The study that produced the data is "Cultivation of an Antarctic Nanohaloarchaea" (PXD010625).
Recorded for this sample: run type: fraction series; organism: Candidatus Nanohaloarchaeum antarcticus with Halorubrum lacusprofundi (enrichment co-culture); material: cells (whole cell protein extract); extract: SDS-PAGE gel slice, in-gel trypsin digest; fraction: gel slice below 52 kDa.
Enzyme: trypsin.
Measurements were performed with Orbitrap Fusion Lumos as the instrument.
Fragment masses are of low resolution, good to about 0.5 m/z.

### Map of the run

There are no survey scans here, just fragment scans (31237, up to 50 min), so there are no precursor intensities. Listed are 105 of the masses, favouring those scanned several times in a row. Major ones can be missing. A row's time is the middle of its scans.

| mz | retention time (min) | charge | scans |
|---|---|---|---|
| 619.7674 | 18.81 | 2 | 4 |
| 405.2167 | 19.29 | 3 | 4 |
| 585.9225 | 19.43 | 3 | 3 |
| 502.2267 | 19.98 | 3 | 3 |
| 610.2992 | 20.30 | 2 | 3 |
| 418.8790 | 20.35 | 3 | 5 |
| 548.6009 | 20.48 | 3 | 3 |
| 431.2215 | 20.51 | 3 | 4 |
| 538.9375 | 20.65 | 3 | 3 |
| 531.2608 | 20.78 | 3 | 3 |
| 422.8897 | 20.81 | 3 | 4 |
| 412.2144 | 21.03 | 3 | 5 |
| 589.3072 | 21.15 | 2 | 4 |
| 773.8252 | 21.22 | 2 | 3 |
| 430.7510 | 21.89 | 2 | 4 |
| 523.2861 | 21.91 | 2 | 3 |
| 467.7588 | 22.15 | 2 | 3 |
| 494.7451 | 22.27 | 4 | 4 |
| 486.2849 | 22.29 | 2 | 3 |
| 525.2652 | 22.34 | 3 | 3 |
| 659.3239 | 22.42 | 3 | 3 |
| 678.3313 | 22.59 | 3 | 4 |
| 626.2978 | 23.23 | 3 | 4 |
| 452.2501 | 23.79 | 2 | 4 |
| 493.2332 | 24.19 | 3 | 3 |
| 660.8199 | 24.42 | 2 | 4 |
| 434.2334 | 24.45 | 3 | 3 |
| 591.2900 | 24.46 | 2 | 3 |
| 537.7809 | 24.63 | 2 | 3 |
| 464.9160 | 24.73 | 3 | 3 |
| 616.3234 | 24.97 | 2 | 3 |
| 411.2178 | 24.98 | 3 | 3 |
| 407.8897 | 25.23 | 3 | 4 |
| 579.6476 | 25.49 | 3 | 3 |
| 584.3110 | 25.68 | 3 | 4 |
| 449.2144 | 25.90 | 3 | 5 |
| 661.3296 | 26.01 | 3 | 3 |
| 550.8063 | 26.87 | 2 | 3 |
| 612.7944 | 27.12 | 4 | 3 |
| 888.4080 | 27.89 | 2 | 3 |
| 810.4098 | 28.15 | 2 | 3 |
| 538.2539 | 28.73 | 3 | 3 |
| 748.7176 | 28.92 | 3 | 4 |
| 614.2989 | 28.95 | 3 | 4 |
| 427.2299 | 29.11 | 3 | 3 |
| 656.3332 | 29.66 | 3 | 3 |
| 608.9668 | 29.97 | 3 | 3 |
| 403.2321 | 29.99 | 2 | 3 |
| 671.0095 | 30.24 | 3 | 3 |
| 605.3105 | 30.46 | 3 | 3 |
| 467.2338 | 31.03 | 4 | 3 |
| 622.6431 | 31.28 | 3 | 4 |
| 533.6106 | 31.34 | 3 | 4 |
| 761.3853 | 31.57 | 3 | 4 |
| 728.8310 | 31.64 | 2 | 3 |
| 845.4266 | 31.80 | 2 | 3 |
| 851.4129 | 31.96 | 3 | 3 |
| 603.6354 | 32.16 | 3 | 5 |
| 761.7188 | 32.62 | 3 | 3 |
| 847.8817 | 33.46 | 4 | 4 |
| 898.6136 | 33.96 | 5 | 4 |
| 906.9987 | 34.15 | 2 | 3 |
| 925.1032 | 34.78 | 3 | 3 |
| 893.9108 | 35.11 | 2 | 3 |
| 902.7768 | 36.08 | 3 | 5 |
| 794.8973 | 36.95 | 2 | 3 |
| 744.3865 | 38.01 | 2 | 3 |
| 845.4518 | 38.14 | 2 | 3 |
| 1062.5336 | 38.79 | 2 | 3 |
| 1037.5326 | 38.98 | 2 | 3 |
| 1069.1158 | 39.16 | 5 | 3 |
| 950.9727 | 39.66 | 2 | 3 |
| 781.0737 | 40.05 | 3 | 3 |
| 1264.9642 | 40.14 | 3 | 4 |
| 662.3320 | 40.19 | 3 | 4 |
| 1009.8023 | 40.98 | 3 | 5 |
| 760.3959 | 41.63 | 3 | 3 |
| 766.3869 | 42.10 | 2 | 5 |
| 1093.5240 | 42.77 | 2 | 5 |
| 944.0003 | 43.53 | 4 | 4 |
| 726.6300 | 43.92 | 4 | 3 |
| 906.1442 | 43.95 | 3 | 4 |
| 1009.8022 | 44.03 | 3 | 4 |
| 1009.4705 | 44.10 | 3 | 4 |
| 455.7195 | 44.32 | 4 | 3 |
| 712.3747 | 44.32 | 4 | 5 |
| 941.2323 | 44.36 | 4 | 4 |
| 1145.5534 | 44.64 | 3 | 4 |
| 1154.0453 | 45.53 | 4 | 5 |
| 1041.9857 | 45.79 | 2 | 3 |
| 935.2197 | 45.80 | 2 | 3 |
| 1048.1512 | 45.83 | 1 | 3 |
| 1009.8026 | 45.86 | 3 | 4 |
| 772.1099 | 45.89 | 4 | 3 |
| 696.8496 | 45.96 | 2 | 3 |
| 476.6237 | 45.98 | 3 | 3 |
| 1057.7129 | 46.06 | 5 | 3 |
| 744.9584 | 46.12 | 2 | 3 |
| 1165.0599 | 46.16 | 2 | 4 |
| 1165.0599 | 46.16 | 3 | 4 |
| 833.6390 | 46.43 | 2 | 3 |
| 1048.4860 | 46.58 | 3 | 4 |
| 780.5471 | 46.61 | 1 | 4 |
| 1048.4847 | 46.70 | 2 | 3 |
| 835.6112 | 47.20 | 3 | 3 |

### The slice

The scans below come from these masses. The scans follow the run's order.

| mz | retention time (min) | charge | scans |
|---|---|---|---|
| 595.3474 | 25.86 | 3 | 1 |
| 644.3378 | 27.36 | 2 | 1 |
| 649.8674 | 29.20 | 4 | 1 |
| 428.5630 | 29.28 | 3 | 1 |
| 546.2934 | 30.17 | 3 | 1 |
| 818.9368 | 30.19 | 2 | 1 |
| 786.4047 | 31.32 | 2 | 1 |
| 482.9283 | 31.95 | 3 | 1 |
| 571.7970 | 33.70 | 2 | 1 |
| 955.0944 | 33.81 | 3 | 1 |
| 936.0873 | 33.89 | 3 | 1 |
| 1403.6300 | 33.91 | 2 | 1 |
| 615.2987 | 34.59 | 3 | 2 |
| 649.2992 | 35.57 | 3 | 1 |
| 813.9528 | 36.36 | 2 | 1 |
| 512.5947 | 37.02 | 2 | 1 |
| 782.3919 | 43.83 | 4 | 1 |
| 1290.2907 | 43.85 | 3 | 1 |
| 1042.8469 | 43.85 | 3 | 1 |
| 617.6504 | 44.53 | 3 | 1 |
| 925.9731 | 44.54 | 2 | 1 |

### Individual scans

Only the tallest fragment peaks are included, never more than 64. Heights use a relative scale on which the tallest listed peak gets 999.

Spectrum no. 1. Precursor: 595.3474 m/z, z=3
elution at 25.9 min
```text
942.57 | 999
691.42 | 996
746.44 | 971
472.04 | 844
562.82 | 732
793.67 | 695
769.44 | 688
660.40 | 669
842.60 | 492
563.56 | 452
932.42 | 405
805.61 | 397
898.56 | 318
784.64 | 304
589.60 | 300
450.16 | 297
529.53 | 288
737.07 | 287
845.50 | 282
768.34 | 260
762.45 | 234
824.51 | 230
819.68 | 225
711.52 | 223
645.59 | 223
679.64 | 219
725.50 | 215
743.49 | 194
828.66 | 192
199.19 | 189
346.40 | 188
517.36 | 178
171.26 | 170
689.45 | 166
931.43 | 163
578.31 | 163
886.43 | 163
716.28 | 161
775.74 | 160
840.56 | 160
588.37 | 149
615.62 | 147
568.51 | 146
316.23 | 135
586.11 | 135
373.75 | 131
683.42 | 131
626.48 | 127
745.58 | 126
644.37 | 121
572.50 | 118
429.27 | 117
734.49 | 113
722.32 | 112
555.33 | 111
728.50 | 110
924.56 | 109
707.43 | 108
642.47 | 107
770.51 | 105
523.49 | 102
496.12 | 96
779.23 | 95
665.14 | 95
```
Matches:
1) VVIDKSTVPVGTADKVR | secure, 99%
Marked peaks: 171.26 a2; 199.19 b2; 472.04 y9++; 517.36 y4; 529.53 y15+++; 555.33 b5; 588.37 y5; 589.60 prec-H2O+++; 615.62 y12++; 642.47 b6; 679.64 y13++; 689.45 y6; 725.50 b7-H2O; 737.07 y14++; 743.49 b7; 746.44 y7; 793.67 y15++; 805.61 b16++; 842.60 b8; 845.50 y8; 942.57 y9

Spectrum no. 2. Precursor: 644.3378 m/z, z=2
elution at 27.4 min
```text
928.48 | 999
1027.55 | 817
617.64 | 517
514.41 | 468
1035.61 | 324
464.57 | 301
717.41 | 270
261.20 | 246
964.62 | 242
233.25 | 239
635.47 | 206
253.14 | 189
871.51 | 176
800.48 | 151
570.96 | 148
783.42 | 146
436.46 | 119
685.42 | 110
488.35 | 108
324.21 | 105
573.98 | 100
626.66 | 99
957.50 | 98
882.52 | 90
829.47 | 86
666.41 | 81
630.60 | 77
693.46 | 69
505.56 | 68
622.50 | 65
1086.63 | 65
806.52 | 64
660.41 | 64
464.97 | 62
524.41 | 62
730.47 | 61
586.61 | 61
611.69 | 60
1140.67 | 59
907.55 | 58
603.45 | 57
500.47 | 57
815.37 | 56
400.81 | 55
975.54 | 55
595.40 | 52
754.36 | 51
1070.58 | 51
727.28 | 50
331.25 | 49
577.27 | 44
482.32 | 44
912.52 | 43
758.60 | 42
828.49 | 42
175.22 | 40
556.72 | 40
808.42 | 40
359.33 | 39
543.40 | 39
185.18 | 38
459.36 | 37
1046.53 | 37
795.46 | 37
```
Matches:
1) DHAGTIAYQLAK | secure, 99%
Marked peaks: 253.14 b2; 324.21 b3; 331.25 y3; 459.36 y4; 482.32 b5; 577.27 b6-H2O; 595.40 b6; 622.50 y5; 635.47 prec-H2O++; 666.41 b7; 693.46 y6; 806.52 y7; 829.47 b8; 907.55 y8; 957.50 b9; 964.62 y9; 1035.61 y10; 1070.58 b10

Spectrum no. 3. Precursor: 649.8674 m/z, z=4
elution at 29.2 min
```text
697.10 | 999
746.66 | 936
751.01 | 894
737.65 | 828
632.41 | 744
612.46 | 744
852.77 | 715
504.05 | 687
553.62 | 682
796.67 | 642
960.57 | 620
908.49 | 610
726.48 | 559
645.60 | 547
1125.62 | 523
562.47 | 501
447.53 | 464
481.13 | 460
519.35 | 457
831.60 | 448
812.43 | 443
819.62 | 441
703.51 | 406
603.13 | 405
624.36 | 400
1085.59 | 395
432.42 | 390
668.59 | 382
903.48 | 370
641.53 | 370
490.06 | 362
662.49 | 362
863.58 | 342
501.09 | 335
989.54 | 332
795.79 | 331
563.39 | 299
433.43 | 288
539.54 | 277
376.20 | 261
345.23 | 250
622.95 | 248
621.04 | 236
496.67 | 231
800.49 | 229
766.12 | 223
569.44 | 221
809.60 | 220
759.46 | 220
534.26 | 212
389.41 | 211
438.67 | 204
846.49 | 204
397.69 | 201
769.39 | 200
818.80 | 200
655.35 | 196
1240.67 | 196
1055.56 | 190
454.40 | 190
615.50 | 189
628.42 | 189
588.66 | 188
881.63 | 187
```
Matches:
1) RVAKPGGQVLVVGPDYPHNPVLQR | probable, 90%
Marked peaks: 397.69 b8++; 447.53 b9++; 504.05 b10++; 534.26 b5-H2O; 553.62 b11++; 603.13 b12++; 612.46 y5; 645.60 prec-H2O++++; 697.10 y12++; 726.48 y6; 737.65 b15++; 746.66 y13++; 795.79 y14++; 818.80 b16++; 846.49 y7-NH3; 852.77 y15++; 863.58 y7; 960.57 y8

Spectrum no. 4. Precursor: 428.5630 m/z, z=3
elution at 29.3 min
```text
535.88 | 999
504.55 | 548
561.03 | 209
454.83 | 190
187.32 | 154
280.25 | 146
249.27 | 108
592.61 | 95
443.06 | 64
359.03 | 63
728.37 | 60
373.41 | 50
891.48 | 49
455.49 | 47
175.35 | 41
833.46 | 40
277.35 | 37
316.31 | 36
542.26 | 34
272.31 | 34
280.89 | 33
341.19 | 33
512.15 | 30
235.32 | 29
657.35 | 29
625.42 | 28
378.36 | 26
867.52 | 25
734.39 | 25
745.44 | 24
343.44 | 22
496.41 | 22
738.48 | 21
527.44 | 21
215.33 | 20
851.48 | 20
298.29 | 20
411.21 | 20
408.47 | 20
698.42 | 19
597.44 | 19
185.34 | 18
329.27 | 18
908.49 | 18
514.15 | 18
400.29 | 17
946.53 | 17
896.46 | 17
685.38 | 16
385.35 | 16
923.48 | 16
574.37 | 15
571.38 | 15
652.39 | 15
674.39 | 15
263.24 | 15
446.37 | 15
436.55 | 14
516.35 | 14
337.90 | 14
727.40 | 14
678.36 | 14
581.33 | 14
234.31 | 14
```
Matches:
1) YLVYADLRDR | secure, 99%
Marked peaks: 249.27 y6+++ or a2; 277.35 b2; 280.25 y4++; 373.41 y6++; 454.83 y7++; 504.55 y8++; 542.26 y4-NH3; 561.03 y9++; 657.35 y5-NH3; 728.37 y6-NH3; 745.44 y6; 891.48 y7-NH3

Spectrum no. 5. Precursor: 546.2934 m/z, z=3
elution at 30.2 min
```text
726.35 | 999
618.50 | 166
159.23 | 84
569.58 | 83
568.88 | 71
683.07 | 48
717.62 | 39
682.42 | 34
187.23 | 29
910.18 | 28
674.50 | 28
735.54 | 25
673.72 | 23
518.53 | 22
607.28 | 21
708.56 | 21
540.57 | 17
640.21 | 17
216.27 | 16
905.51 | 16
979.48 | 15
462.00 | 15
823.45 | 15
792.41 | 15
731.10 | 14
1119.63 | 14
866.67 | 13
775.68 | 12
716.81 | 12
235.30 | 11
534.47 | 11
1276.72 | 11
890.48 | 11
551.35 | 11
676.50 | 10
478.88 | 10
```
Matches:
1) SVSQVTLLEEGYRR | secure, 99%
Marked peaks: 159.23 a2; 187.23 b2; 518.53 y8++; 568.88 y9++; 618.50 y10++; 682.42 y11++; 726.35 y12++

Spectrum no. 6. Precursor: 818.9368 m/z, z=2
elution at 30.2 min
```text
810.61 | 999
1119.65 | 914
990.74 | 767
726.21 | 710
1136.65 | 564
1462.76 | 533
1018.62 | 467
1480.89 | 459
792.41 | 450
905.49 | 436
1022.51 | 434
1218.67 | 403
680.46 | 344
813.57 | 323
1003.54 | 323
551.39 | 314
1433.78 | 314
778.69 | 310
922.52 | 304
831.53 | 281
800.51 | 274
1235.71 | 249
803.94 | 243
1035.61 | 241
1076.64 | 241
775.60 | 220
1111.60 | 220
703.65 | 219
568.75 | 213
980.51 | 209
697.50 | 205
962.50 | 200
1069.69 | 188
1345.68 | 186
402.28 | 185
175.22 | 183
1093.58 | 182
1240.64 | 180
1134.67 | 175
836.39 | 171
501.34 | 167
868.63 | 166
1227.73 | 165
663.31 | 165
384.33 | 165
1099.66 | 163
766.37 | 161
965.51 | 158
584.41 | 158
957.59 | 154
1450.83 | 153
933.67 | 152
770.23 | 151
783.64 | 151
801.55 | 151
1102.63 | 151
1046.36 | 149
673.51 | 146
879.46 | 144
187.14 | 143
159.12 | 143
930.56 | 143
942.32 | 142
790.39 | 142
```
The same neutral mass as scan 5, at another charge and at about the same time. Shared peaks include scan 5's b2, y9++ and y12++.
Matches:
1) SVSQVTLLEEGYRR | secure, 99%
Marked peaks: 159.12 a2; 175.22 y1; 187.14 b2; 384.33 b4-H2O; 402.28 b4; 501.34 b5; 551.39 y4; 568.75 y9++; 584.41 b6-H2O; 663.31 y5-NH3; 673.51 y11-H2O++; 680.46 y5; 697.50 b7-H2O; 726.21 y12++; 775.60 y13++; 792.41 y6-NH3; 800.51 a8; 905.49 y7-NH3; 922.52 y7; 957.59 b9; 1035.61 y8; 1119.65 y9-NH3; 1136.65 y9; 1218.67 y10-NH3; 1235.71 y10; 1433.78 y12-NH3; 1450.83 y12; 1462.76 b13

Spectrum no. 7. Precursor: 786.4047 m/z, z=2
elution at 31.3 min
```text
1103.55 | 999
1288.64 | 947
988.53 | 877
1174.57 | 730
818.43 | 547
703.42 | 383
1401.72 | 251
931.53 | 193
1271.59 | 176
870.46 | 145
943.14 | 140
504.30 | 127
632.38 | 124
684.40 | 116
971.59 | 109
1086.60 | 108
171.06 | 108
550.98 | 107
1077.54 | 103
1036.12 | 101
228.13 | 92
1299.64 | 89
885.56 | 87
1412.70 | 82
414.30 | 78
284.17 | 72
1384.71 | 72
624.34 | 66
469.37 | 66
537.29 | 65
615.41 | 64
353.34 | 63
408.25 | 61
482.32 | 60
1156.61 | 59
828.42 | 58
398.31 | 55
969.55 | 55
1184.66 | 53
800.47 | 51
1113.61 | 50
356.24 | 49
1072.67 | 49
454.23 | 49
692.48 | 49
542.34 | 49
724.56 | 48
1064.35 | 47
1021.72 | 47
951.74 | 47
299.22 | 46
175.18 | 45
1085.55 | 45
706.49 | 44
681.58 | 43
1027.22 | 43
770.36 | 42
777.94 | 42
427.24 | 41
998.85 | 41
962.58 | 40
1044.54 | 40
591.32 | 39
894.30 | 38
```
Matches:
1) AVINADGLDAQSLER | secure, 99%
Marked peaks: 171.06 b2; 175.18 y1; 284.17 b3; 398.31 b4; 469.37 b5; 504.30 y4; 615.41 y5-NH3; 624.34 b7-NH3; 632.38 y5; 703.42 y6; 800.47 y7-H2O; 818.43 y7; 931.53 y8; 971.59 y9-NH3; 988.53 y9; 1085.55 y10-H2O; 1086.60 y10-NH3; 1103.55 y10; 1156.61 y11-H2O; 1174.57 y11; 1271.59 y12-NH3; 1288.64 y12; 1384.71 y13-NH3; 1401.72 y13

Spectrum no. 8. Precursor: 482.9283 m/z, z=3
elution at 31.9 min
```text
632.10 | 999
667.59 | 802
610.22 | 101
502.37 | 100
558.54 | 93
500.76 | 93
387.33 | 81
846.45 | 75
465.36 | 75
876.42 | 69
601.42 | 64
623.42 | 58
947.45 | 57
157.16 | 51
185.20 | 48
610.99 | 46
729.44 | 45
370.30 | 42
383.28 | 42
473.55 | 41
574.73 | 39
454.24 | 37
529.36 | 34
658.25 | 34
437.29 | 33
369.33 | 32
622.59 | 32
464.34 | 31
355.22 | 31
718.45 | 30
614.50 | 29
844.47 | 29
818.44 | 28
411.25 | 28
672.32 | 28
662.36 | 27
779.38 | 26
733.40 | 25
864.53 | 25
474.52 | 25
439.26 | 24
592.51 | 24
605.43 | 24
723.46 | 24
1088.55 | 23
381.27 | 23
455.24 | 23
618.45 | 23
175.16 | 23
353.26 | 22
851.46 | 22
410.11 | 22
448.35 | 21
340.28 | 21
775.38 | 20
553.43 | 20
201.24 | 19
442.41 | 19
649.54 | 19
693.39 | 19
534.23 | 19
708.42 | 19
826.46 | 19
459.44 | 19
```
Matches:
1) LAFDRDGAVDVLR | secure, 99%
Marked peaks: 175.16 y1; 185.20 b2; 369.33 y3-H2O; 370.30 y3-NH3; 387.33 y3; 500.76 y9++; 502.37 y4; 558.54 y10++; 601.42 y5; 632.10 y11++; 667.59 y12++; 718.45 b6; 729.44 y7; 775.38 b7; 844.47 y8; 846.45 b8

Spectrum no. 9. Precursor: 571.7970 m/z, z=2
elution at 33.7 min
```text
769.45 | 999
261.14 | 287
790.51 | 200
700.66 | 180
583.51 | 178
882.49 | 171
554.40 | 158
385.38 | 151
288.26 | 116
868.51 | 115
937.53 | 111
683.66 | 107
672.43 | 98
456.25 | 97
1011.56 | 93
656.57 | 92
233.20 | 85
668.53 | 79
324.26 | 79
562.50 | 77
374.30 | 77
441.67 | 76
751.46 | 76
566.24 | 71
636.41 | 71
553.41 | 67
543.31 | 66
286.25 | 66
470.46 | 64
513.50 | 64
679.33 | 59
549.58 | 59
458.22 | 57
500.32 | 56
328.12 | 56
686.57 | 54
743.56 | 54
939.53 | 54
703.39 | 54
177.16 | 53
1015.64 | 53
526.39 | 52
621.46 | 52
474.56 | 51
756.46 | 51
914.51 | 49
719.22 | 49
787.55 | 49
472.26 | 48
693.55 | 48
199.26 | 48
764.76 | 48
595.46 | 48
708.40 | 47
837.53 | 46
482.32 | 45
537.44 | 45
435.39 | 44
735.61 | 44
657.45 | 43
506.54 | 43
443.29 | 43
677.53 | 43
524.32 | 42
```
Matches:
1) MELPTPADLR | probable, 95%
Marked peaks: 233.20 a2; 261.14 b2; 286.25 y5++; 288.26 y2; 374.30 b3; 385.38 y7++; 443.29 a4; 456.25 y4-H2O; 553.41 y5-H2O; 554.40 b5-H2O or y5-NH3; 672.43 y6; 751.46 y7-H2O; 769.45 y7; 882.49 y8; 1011.56 y9

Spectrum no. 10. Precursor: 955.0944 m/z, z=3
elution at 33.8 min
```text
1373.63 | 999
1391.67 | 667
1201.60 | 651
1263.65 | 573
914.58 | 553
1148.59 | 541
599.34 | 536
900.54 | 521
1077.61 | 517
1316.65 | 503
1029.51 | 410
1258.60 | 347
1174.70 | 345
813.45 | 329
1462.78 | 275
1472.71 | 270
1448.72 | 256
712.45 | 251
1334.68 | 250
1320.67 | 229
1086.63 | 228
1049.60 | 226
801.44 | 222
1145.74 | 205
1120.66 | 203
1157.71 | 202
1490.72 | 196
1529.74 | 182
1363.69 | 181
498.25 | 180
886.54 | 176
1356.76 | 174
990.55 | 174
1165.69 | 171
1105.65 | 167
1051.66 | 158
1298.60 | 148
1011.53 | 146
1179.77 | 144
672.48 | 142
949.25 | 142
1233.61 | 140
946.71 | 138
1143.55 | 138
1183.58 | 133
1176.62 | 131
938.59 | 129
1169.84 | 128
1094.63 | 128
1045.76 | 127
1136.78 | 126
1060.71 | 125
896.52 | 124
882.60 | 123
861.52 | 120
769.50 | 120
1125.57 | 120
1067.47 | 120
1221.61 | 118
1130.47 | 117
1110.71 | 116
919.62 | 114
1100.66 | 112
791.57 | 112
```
Matches:
1) SADELRELYADAGVDGD[Carbamidomethyl]ESTITYC[Carbamidomethyl]R | outside chance, 35%
2) SADELRELYADAGVD[Carbamidomethyl]GDESTITYC[Carbamidomethyl]R | outside chance, 20%
3) SADELRELYAD[Carbamidomethyl]AGVDGDESTITYC[Carbamidomethyl]R | outside chance, 10%
4) SADELRELYADAGVDGDE[Carbamidomethyl]STITYC[Carbamidomethyl]R | outside chance, 5%
5) another sequence or form | outside chance, 30%
The peaks do not settle the modification site.
Marked peaks, taking the likeliest candidate: 498.25 y3; 599.34 y4; 672.48 b6; 712.45 y5; 801.44 b7; 813.45 y6; 886.54 a8; 896.52 b8-H2O; 900.54 y7; 914.58 b8; 949.25 prec-H2O+++; 1011.53 y8-H2O; 1029.51 y8; 1049.60 a9; 1077.61 b9; 1120.66 a10; 1148.59 b10; 1165.69 y20-H2O++; 1174.70 y20++; 1183.58 b22++ or y9-H2O; 1201.60 y9; 1258.60 y10; 1263.65 b11; 1316.65 b12-H2O; 1334.68 b12; 1373.63 y11; 1391.67 b13; 1472.71 y12; 1490.72 b14; 1529.74 y13

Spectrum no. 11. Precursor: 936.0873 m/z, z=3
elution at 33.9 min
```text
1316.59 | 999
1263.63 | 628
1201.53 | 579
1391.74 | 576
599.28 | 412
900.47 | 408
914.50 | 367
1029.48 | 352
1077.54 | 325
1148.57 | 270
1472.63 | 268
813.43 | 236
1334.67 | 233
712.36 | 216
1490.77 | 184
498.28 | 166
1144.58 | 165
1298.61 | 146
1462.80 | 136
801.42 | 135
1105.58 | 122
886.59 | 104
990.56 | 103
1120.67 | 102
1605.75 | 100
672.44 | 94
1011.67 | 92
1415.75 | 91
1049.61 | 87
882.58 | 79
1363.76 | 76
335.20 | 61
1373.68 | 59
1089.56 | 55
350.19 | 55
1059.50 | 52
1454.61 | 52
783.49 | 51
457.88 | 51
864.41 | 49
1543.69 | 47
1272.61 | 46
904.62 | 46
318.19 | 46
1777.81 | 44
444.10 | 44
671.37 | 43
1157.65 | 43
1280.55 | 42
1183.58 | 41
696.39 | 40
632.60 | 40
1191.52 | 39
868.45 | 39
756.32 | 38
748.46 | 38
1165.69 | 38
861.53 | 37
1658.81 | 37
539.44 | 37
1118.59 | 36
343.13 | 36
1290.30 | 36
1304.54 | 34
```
Matches:
1) SADELRELYADAGVDGDESTITYC[Carbamidomethyl]R | secure, 99%
Marked peaks: 318.19 y2-NH3; 335.20 y2; 457.88 b8++; 498.28 y3; 539.44 b9++; 599.28 y4; 672.44 b6; 696.39 b13++; 712.36 y5; 783.49 b7-H2O; 801.42 b7; 813.43 y6; 886.59 a8; 900.47 y7; 914.50 b8; 1029.48 y8; 1049.61 a9; 1077.54 b9; 1120.67 a10; 1144.58 y9; 1148.57 b10; 1183.58 y10-H2O; 1201.53 y10; 1263.63 b11; 1298.61 y11-H2O; 1316.59 y11; 1334.67 b12; 1373.68 b13-H2O; 1391.74 b13; 1415.75 y12; 1462.80 a14; 1472.63 y13; 1490.77 b14; 1543.69 y14; 1605.75 b15; 1658.81 y15; 1777.81 b17

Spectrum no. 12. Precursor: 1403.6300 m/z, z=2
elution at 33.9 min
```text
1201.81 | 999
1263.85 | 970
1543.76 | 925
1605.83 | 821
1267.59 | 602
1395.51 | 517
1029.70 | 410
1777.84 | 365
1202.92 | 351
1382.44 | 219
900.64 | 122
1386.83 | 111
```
Same neutral mass as scan 11, in a different charge state and at about the same time. The peaks in common include that scan's b11, b15, b17, y7, y8, y10 and y14.
Matches:
1) SADELRELYADAGVDGDESTITYC[Carbamidomethyl]R | uncertain, 60%
2) another sequence or form | uncertain, 40%
Marked peaks: 900.64 y7; 1029.70 y8; 1201.81 y10; 1202.92 y10 isotope; 1263.85 b11; 1543.76 y14; 1605.83 b15; 1777.84 b17

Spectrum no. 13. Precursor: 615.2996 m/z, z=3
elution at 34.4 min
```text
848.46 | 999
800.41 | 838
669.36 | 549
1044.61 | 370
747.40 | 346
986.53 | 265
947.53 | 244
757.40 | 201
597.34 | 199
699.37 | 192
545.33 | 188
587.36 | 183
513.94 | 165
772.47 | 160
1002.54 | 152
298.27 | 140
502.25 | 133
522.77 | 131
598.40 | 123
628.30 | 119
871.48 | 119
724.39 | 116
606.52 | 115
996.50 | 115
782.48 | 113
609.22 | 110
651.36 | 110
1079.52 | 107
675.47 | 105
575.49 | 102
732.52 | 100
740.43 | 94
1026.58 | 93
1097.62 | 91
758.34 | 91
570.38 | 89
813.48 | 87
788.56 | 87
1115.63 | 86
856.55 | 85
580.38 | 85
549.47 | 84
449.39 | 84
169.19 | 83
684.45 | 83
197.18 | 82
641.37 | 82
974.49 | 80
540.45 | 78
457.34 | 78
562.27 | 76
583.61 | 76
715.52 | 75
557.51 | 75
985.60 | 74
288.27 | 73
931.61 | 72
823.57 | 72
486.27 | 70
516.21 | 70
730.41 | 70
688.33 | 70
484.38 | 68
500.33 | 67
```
Matches:
1) THLMDAMPVTMAQELR | secure, 99%
Marked peaks: 288.27 y2; 449.39 b8++; 513.94 y9-H2O++; 522.77 y9++; 540.45 b10-H2O++; 545.33 y4; 549.47 b10++; 641.37 a6 or b12-H2O++; 651.36 b6-H2O; 669.36 b6; 730.41 y6-NH3; 747.40 y6; 800.41 b7; 848.46 y7; 947.53 y8; 996.50 b9; 1026.58 y9-H2O; 1044.61 y9; 1079.52 b10-H2O; 1097.62 b10

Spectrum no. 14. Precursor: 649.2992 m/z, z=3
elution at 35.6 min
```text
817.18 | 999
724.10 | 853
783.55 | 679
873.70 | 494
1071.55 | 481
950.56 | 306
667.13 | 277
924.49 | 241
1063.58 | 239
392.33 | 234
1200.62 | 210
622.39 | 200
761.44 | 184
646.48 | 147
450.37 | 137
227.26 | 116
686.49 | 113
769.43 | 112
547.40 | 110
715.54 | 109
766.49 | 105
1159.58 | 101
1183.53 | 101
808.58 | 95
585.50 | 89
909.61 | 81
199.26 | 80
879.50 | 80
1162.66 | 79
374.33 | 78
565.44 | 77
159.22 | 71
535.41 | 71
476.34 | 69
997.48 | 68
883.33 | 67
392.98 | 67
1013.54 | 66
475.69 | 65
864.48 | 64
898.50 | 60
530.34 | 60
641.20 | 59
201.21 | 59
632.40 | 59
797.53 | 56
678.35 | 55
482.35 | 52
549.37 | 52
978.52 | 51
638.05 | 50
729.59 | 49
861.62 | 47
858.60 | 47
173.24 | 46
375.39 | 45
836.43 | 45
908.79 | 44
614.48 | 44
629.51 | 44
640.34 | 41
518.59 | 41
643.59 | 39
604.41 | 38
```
Matches:
1) EALWNYRDEFGDAFGR | secure, 99%
Marked peaks: 159.22 imm W; 173.24 a2; 201.21 b2; 450.37 y4; 482.35 b4-H2O; 547.40 y5-H2O; 565.44 y5; 585.50 y10++; 604.41 y6-H2O; 614.48 b5; 622.39 y6; 643.59 prec-H2O+++; 667.13 y11++; 724.10 y12++; 769.43 y7; 817.18 y13++; 873.70 y14++; 898.50 y8; 1013.54 y9; 1159.58 b9-H2O

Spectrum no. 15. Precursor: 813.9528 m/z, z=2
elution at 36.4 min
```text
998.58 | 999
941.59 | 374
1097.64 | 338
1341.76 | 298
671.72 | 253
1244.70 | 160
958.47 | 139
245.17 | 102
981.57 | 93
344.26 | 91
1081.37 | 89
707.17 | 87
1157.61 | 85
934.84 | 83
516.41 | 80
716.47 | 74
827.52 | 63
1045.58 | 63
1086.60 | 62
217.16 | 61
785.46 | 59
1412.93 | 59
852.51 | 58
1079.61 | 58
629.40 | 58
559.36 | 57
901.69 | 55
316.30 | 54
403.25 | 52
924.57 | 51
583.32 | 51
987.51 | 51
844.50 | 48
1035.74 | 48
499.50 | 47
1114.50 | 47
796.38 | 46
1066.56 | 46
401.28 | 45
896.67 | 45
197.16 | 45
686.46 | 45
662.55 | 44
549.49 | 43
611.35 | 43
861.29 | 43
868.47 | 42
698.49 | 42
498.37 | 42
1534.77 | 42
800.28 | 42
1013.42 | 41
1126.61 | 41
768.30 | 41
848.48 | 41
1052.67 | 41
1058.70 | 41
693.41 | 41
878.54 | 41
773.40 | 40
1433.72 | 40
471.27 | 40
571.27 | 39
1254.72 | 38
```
Matches:
1) LTAPFVGPQSILNNR | secure, 99%
Marked peaks: 197.16 b2-H2O; 403.25 y3; 471.27 y8++; 498.37 y4-H2O; 516.41 y4; 549.49 y10++; 671.72 y12++; 686.46 b7; 707.17 y13++; 716.47 y6; 827.52 y7-NH3; 844.50 y7; 924.57 y8-NH3; 941.59 y8; 981.57 b10-NH3 or y9-NH3; 998.58 y9; 1079.61 y10-H2O; 1097.64 y10; 1244.70 y11; 1341.76 y12; 1412.93 y13

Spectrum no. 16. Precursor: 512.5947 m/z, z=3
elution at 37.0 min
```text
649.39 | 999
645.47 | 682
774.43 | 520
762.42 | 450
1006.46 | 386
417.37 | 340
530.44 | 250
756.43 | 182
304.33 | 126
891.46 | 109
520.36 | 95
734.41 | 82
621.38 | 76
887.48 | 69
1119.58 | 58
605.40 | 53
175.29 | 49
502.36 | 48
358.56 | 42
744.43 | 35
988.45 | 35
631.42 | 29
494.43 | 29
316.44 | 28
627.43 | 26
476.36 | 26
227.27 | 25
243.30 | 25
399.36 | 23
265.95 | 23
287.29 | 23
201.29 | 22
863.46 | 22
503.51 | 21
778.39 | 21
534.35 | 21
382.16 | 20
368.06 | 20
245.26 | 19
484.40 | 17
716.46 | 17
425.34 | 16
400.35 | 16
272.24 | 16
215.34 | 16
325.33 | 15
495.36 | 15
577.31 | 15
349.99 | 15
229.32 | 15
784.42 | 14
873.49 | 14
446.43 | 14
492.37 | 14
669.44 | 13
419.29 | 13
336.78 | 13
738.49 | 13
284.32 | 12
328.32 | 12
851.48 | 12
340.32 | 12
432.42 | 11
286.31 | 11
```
Matches:
1) DRFTEIEDLIER | secure, 99%
Marked peaks: 175.29 y1; 265.95 y4++; 287.29 y2-NH3; 304.33 y2; 399.36 y3-H2O; 417.37 y3; 502.36 b4-H2O; 503.51 b4-H2O isotope; 520.36 b4; 530.44 y4; 621.38 a5; 627.43 y5-H2O; 631.42 b5-H2O; 645.47 y5; 649.39 b5; 744.43 b6-H2O; 756.43 y6-H2O; 762.42 b6; 774.43 y6; 887.48 y7; 891.46 b7; 988.45 b8-H2O; 1006.46 b8; 1119.58 b9

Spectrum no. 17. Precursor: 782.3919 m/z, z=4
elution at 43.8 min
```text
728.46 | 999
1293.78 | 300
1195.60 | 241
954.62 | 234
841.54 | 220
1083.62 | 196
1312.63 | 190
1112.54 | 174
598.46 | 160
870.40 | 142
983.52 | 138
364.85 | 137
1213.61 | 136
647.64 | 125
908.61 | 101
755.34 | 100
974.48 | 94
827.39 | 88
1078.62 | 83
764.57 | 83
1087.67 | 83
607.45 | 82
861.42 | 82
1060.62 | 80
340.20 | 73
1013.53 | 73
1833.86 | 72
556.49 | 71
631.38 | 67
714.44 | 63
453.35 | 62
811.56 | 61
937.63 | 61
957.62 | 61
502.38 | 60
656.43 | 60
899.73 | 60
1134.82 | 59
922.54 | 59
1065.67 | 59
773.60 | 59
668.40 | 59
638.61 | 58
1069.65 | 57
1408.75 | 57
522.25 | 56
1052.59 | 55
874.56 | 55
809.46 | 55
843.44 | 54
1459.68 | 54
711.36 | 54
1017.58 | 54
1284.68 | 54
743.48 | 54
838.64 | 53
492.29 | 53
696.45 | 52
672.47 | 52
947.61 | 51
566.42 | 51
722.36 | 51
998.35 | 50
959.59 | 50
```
Matches:
1) GDRPAEEDLETVFGTTDPLEIIPEVVER | secure, 99%
Marked peaks: 364.85 y6++; 492.29 b9++; 502.38 y4; 598.46 b11-H2O++ or a6; 607.45 b11++; 631.38 y5; 647.64 y11++; 711.36 y6-NH3; 728.46 y6; 755.34 b7; 809.46 b15++; 841.54 y7; 870.40 b8; 937.63 y8-NH3; 954.62 y8; 983.52 b9; 1013.53 b19-H2O++; 1065.67 y9-H2O; 1083.62 y9; 1112.54 b10; 1195.60 b11-H2O; 1213.61 b11; 1284.68 a12; 1293.78 y11; 1312.63 b12; 1408.75 y12; 1459.68 b13; 1833.86 b17

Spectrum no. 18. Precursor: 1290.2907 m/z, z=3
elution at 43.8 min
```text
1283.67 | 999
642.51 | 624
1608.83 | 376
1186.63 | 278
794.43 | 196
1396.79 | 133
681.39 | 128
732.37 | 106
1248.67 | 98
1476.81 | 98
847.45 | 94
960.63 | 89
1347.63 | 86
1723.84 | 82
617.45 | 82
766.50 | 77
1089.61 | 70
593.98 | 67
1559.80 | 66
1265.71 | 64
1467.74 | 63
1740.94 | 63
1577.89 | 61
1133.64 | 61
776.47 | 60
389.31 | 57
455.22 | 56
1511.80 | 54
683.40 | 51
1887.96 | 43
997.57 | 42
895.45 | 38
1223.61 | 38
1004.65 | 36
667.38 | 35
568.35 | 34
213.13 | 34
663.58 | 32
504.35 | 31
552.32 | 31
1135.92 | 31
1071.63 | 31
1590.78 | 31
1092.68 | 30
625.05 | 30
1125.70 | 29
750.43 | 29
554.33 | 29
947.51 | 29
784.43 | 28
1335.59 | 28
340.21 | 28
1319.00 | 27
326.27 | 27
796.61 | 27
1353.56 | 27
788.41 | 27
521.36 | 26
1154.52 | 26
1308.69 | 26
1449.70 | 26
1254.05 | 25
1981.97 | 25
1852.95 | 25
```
Matches:
1) LHSTLELPLEDVETYFEEDPDLPPEIDDIDITR | secure, 99%
Marked peaks: 389.31 y3; 504.35 y4; 552.32 b5; 593.98 y10++; 617.45 y5; 625.05 b11++; 642.51 y11++; 681.39 b6; 732.37 y6; 766.50 a7; 776.47 b7-H2O; 794.43 b7; 847.45 y7; 960.63 y8; 1004.65 b9; 1071.63 y9-H2O; 1089.61 y9; 1133.64 b10; 1186.63 y10; 1248.67 b11; 1265.71 y11-H2O; 1283.67 y11; 1347.63 b12; 1396.79 y12; 1476.81 b13; 1559.80 b14-H2O; 1577.89 b14; 1590.78 y14-H2O; 1608.83 y14; 1723.84 y15; 1740.94 b15; 1852.95 y16; 1887.96 b16; 1981.97 y17

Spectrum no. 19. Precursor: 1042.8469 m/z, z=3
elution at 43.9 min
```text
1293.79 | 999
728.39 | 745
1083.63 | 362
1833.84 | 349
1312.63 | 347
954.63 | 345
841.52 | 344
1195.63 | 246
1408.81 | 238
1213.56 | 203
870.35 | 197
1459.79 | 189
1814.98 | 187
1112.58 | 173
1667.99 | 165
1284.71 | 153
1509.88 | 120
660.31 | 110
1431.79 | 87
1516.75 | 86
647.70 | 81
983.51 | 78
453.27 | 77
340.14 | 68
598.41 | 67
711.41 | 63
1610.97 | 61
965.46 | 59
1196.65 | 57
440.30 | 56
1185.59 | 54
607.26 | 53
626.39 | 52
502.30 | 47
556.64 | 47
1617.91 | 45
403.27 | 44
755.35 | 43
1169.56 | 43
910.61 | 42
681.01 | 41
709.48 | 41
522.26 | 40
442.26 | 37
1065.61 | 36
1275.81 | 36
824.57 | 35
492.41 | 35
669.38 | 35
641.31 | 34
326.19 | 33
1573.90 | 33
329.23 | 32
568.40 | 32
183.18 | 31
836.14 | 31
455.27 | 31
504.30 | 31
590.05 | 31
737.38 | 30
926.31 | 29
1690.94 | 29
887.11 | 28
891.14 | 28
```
The same neutral mass as scan 17, in a different charge state and at about the same time. Recurring here: that scan's y4, y6, y7, y8, y9, y11, y11++ and y12.
Matches:
1) GDRPAEEDLETVFGTTDPLEIIPEVVER | probable, 90%
Marked peaks: 329.23 b3; 403.27 y3; 492.41 b9++; 502.30 y4; 607.26 b11++; 626.39 b6; 647.70 y11++; 711.41 y6-NH3; 728.39 y6; 737.38 b7-H2O; 755.35 b7; 824.57 y7-NH3; 841.52 y7; 870.35 b8; 954.63 y8; 965.46 b9-H2O; 983.51 b9; 1065.61 y9-H2O; 1083.63 y9; 1112.58 b10; 1185.59 a11; 1195.63 b11-H2O; 1213.56 b11; 1275.81 y11-H2O; 1284.71 a12; 1293.79 y11; 1312.63 b12; 1408.81 y12; 1431.79 a13; 1459.79 b13; 1509.88 y13; 1516.75 b14; 1610.97 y14; 1617.91 b15; 1667.99 y15; 1814.98 y16; 1833.84 b17

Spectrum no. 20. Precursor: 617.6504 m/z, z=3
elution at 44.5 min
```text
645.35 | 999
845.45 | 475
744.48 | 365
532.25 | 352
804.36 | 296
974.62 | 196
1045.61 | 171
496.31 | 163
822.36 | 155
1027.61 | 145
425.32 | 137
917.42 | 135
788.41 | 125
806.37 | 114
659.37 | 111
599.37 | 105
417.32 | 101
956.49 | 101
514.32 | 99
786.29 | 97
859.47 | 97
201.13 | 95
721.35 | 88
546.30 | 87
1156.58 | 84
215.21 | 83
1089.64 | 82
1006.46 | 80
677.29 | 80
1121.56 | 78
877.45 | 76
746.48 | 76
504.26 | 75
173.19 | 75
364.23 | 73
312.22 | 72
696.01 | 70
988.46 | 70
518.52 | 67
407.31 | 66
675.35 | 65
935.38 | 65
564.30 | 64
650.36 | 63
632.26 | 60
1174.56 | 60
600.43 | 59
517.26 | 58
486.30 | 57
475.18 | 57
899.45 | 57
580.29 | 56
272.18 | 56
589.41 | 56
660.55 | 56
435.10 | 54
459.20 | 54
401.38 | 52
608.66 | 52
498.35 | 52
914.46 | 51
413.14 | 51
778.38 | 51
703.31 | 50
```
Matches:
1) ELSLAYEAETVLDRLE | secure, 99%
Marked peaks: 215.21 a2; 312.22 b3-H2O; 417.32 y3; 425.32 b4-H2O; 486.30 a5; 496.31 b5-H2O; 514.32 b5 or y4-H2O; 532.25 y4; 645.35 y5; 659.37 b6-H2O; 660.55 b6-H2O isotope; 677.29 b6; 744.48 y6; 778.38 a7; 788.41 b7-H2O; 806.37 b7; 845.45 y7; 859.47 b8-H2O; 877.45 b8; 956.49 y8-H2O; 974.62 y8; 988.46 b9-H2O; 1006.46 b9; 1027.61 y9-H2O; 1045.61 y9; 1156.58 y10-H2O; 1174.56 y10

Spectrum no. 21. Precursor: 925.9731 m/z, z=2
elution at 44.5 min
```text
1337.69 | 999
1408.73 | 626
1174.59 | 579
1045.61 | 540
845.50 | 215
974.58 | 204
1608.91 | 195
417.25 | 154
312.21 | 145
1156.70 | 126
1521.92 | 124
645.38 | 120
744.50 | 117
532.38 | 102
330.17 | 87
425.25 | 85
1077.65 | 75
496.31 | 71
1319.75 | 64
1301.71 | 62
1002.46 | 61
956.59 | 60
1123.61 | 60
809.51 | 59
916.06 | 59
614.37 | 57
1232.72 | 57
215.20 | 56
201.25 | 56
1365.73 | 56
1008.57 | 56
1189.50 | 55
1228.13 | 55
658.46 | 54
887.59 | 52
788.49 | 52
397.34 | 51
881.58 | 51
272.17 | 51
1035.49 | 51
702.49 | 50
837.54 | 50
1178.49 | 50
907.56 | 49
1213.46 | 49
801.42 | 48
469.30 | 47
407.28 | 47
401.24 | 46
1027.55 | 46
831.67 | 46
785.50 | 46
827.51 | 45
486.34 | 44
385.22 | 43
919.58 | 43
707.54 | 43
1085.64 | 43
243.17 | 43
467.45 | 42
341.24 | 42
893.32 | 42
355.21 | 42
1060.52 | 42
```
Same neutral mass as scan 20, in a different charge state and at about the same time. The peaks in common include scan 20's y3, y4, y5, y6, y7, y8, y9 and y10.
Matches:
1) ELSLAYEAETVLDRLE | secure, 99%
Marked peaks: 215.20 a2; 312.21 b3-H2O; 330.17 b3; 417.25 y3; 425.25 b4-H2O; 486.34 a5; 496.31 b5-H2O; 532.38 y4; 645.38 y5; 744.50 y6; 788.49 b7-H2O; 827.51 y7-H2O; 845.50 y7; 956.59 y8-H2O; 974.58 y8; 1027.55 y9-H2O; 1045.61 y9; 1156.70 y10-H2O; 1174.59 y10; 1301.71 b12-H2O; 1337.69 y11; 1408.73 y12; 1521.92 y13; 1608.91 y14

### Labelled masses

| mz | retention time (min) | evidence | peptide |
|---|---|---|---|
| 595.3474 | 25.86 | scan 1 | VVIDKSTVPVGTADKVR |
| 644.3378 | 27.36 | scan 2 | DHAGTIAYQLAK |
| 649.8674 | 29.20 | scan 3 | RVAKPGGQVLVVGPDYPHNPVLQR |
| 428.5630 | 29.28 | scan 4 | YLVYADLRDR |
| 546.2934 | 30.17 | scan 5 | SVSQVTLLEEGYRR |
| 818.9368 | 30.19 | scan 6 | SVSQVTLLEEGYRR |
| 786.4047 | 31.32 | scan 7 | AVINADGLDAQSLER |
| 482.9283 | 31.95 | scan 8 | LAFDRDGAVDVLR |
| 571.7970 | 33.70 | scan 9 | MELPTPADLR |
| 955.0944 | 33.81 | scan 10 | SADELRELYADAGVDGD[Carbamidomethyl]ESTITYC[Carbamidomethyl]R (only a guess) |
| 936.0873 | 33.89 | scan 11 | SADELRELYADAGVDGDESTITYC[Carbamidomethyl]R |
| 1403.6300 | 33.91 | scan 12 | SADELRELYADAGVDGDESTITYC[Carbamidomethyl]R (uncertain) |
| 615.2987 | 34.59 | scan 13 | THLMDAMPVTMAQELR |
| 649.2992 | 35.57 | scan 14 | EALWNYRDEFGDAFGR |
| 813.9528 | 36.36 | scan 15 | LTAPFVGPQSILNNR |
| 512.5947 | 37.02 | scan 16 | DRFTEIEDLIER |
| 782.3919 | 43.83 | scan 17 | GDRPAEEDLETVFGTTDPLEIIPEVVER |
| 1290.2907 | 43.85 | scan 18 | LHSTLELPLEDVETYFEEDPDLPPEIDDIDITR |
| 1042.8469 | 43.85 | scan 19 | GDRPAEEDLETVFGTTDPLEIIPEVVER |
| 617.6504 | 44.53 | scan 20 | ELSLAYEAETVLDRLE |
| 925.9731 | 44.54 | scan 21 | ELSLAYEAETVLDRLE |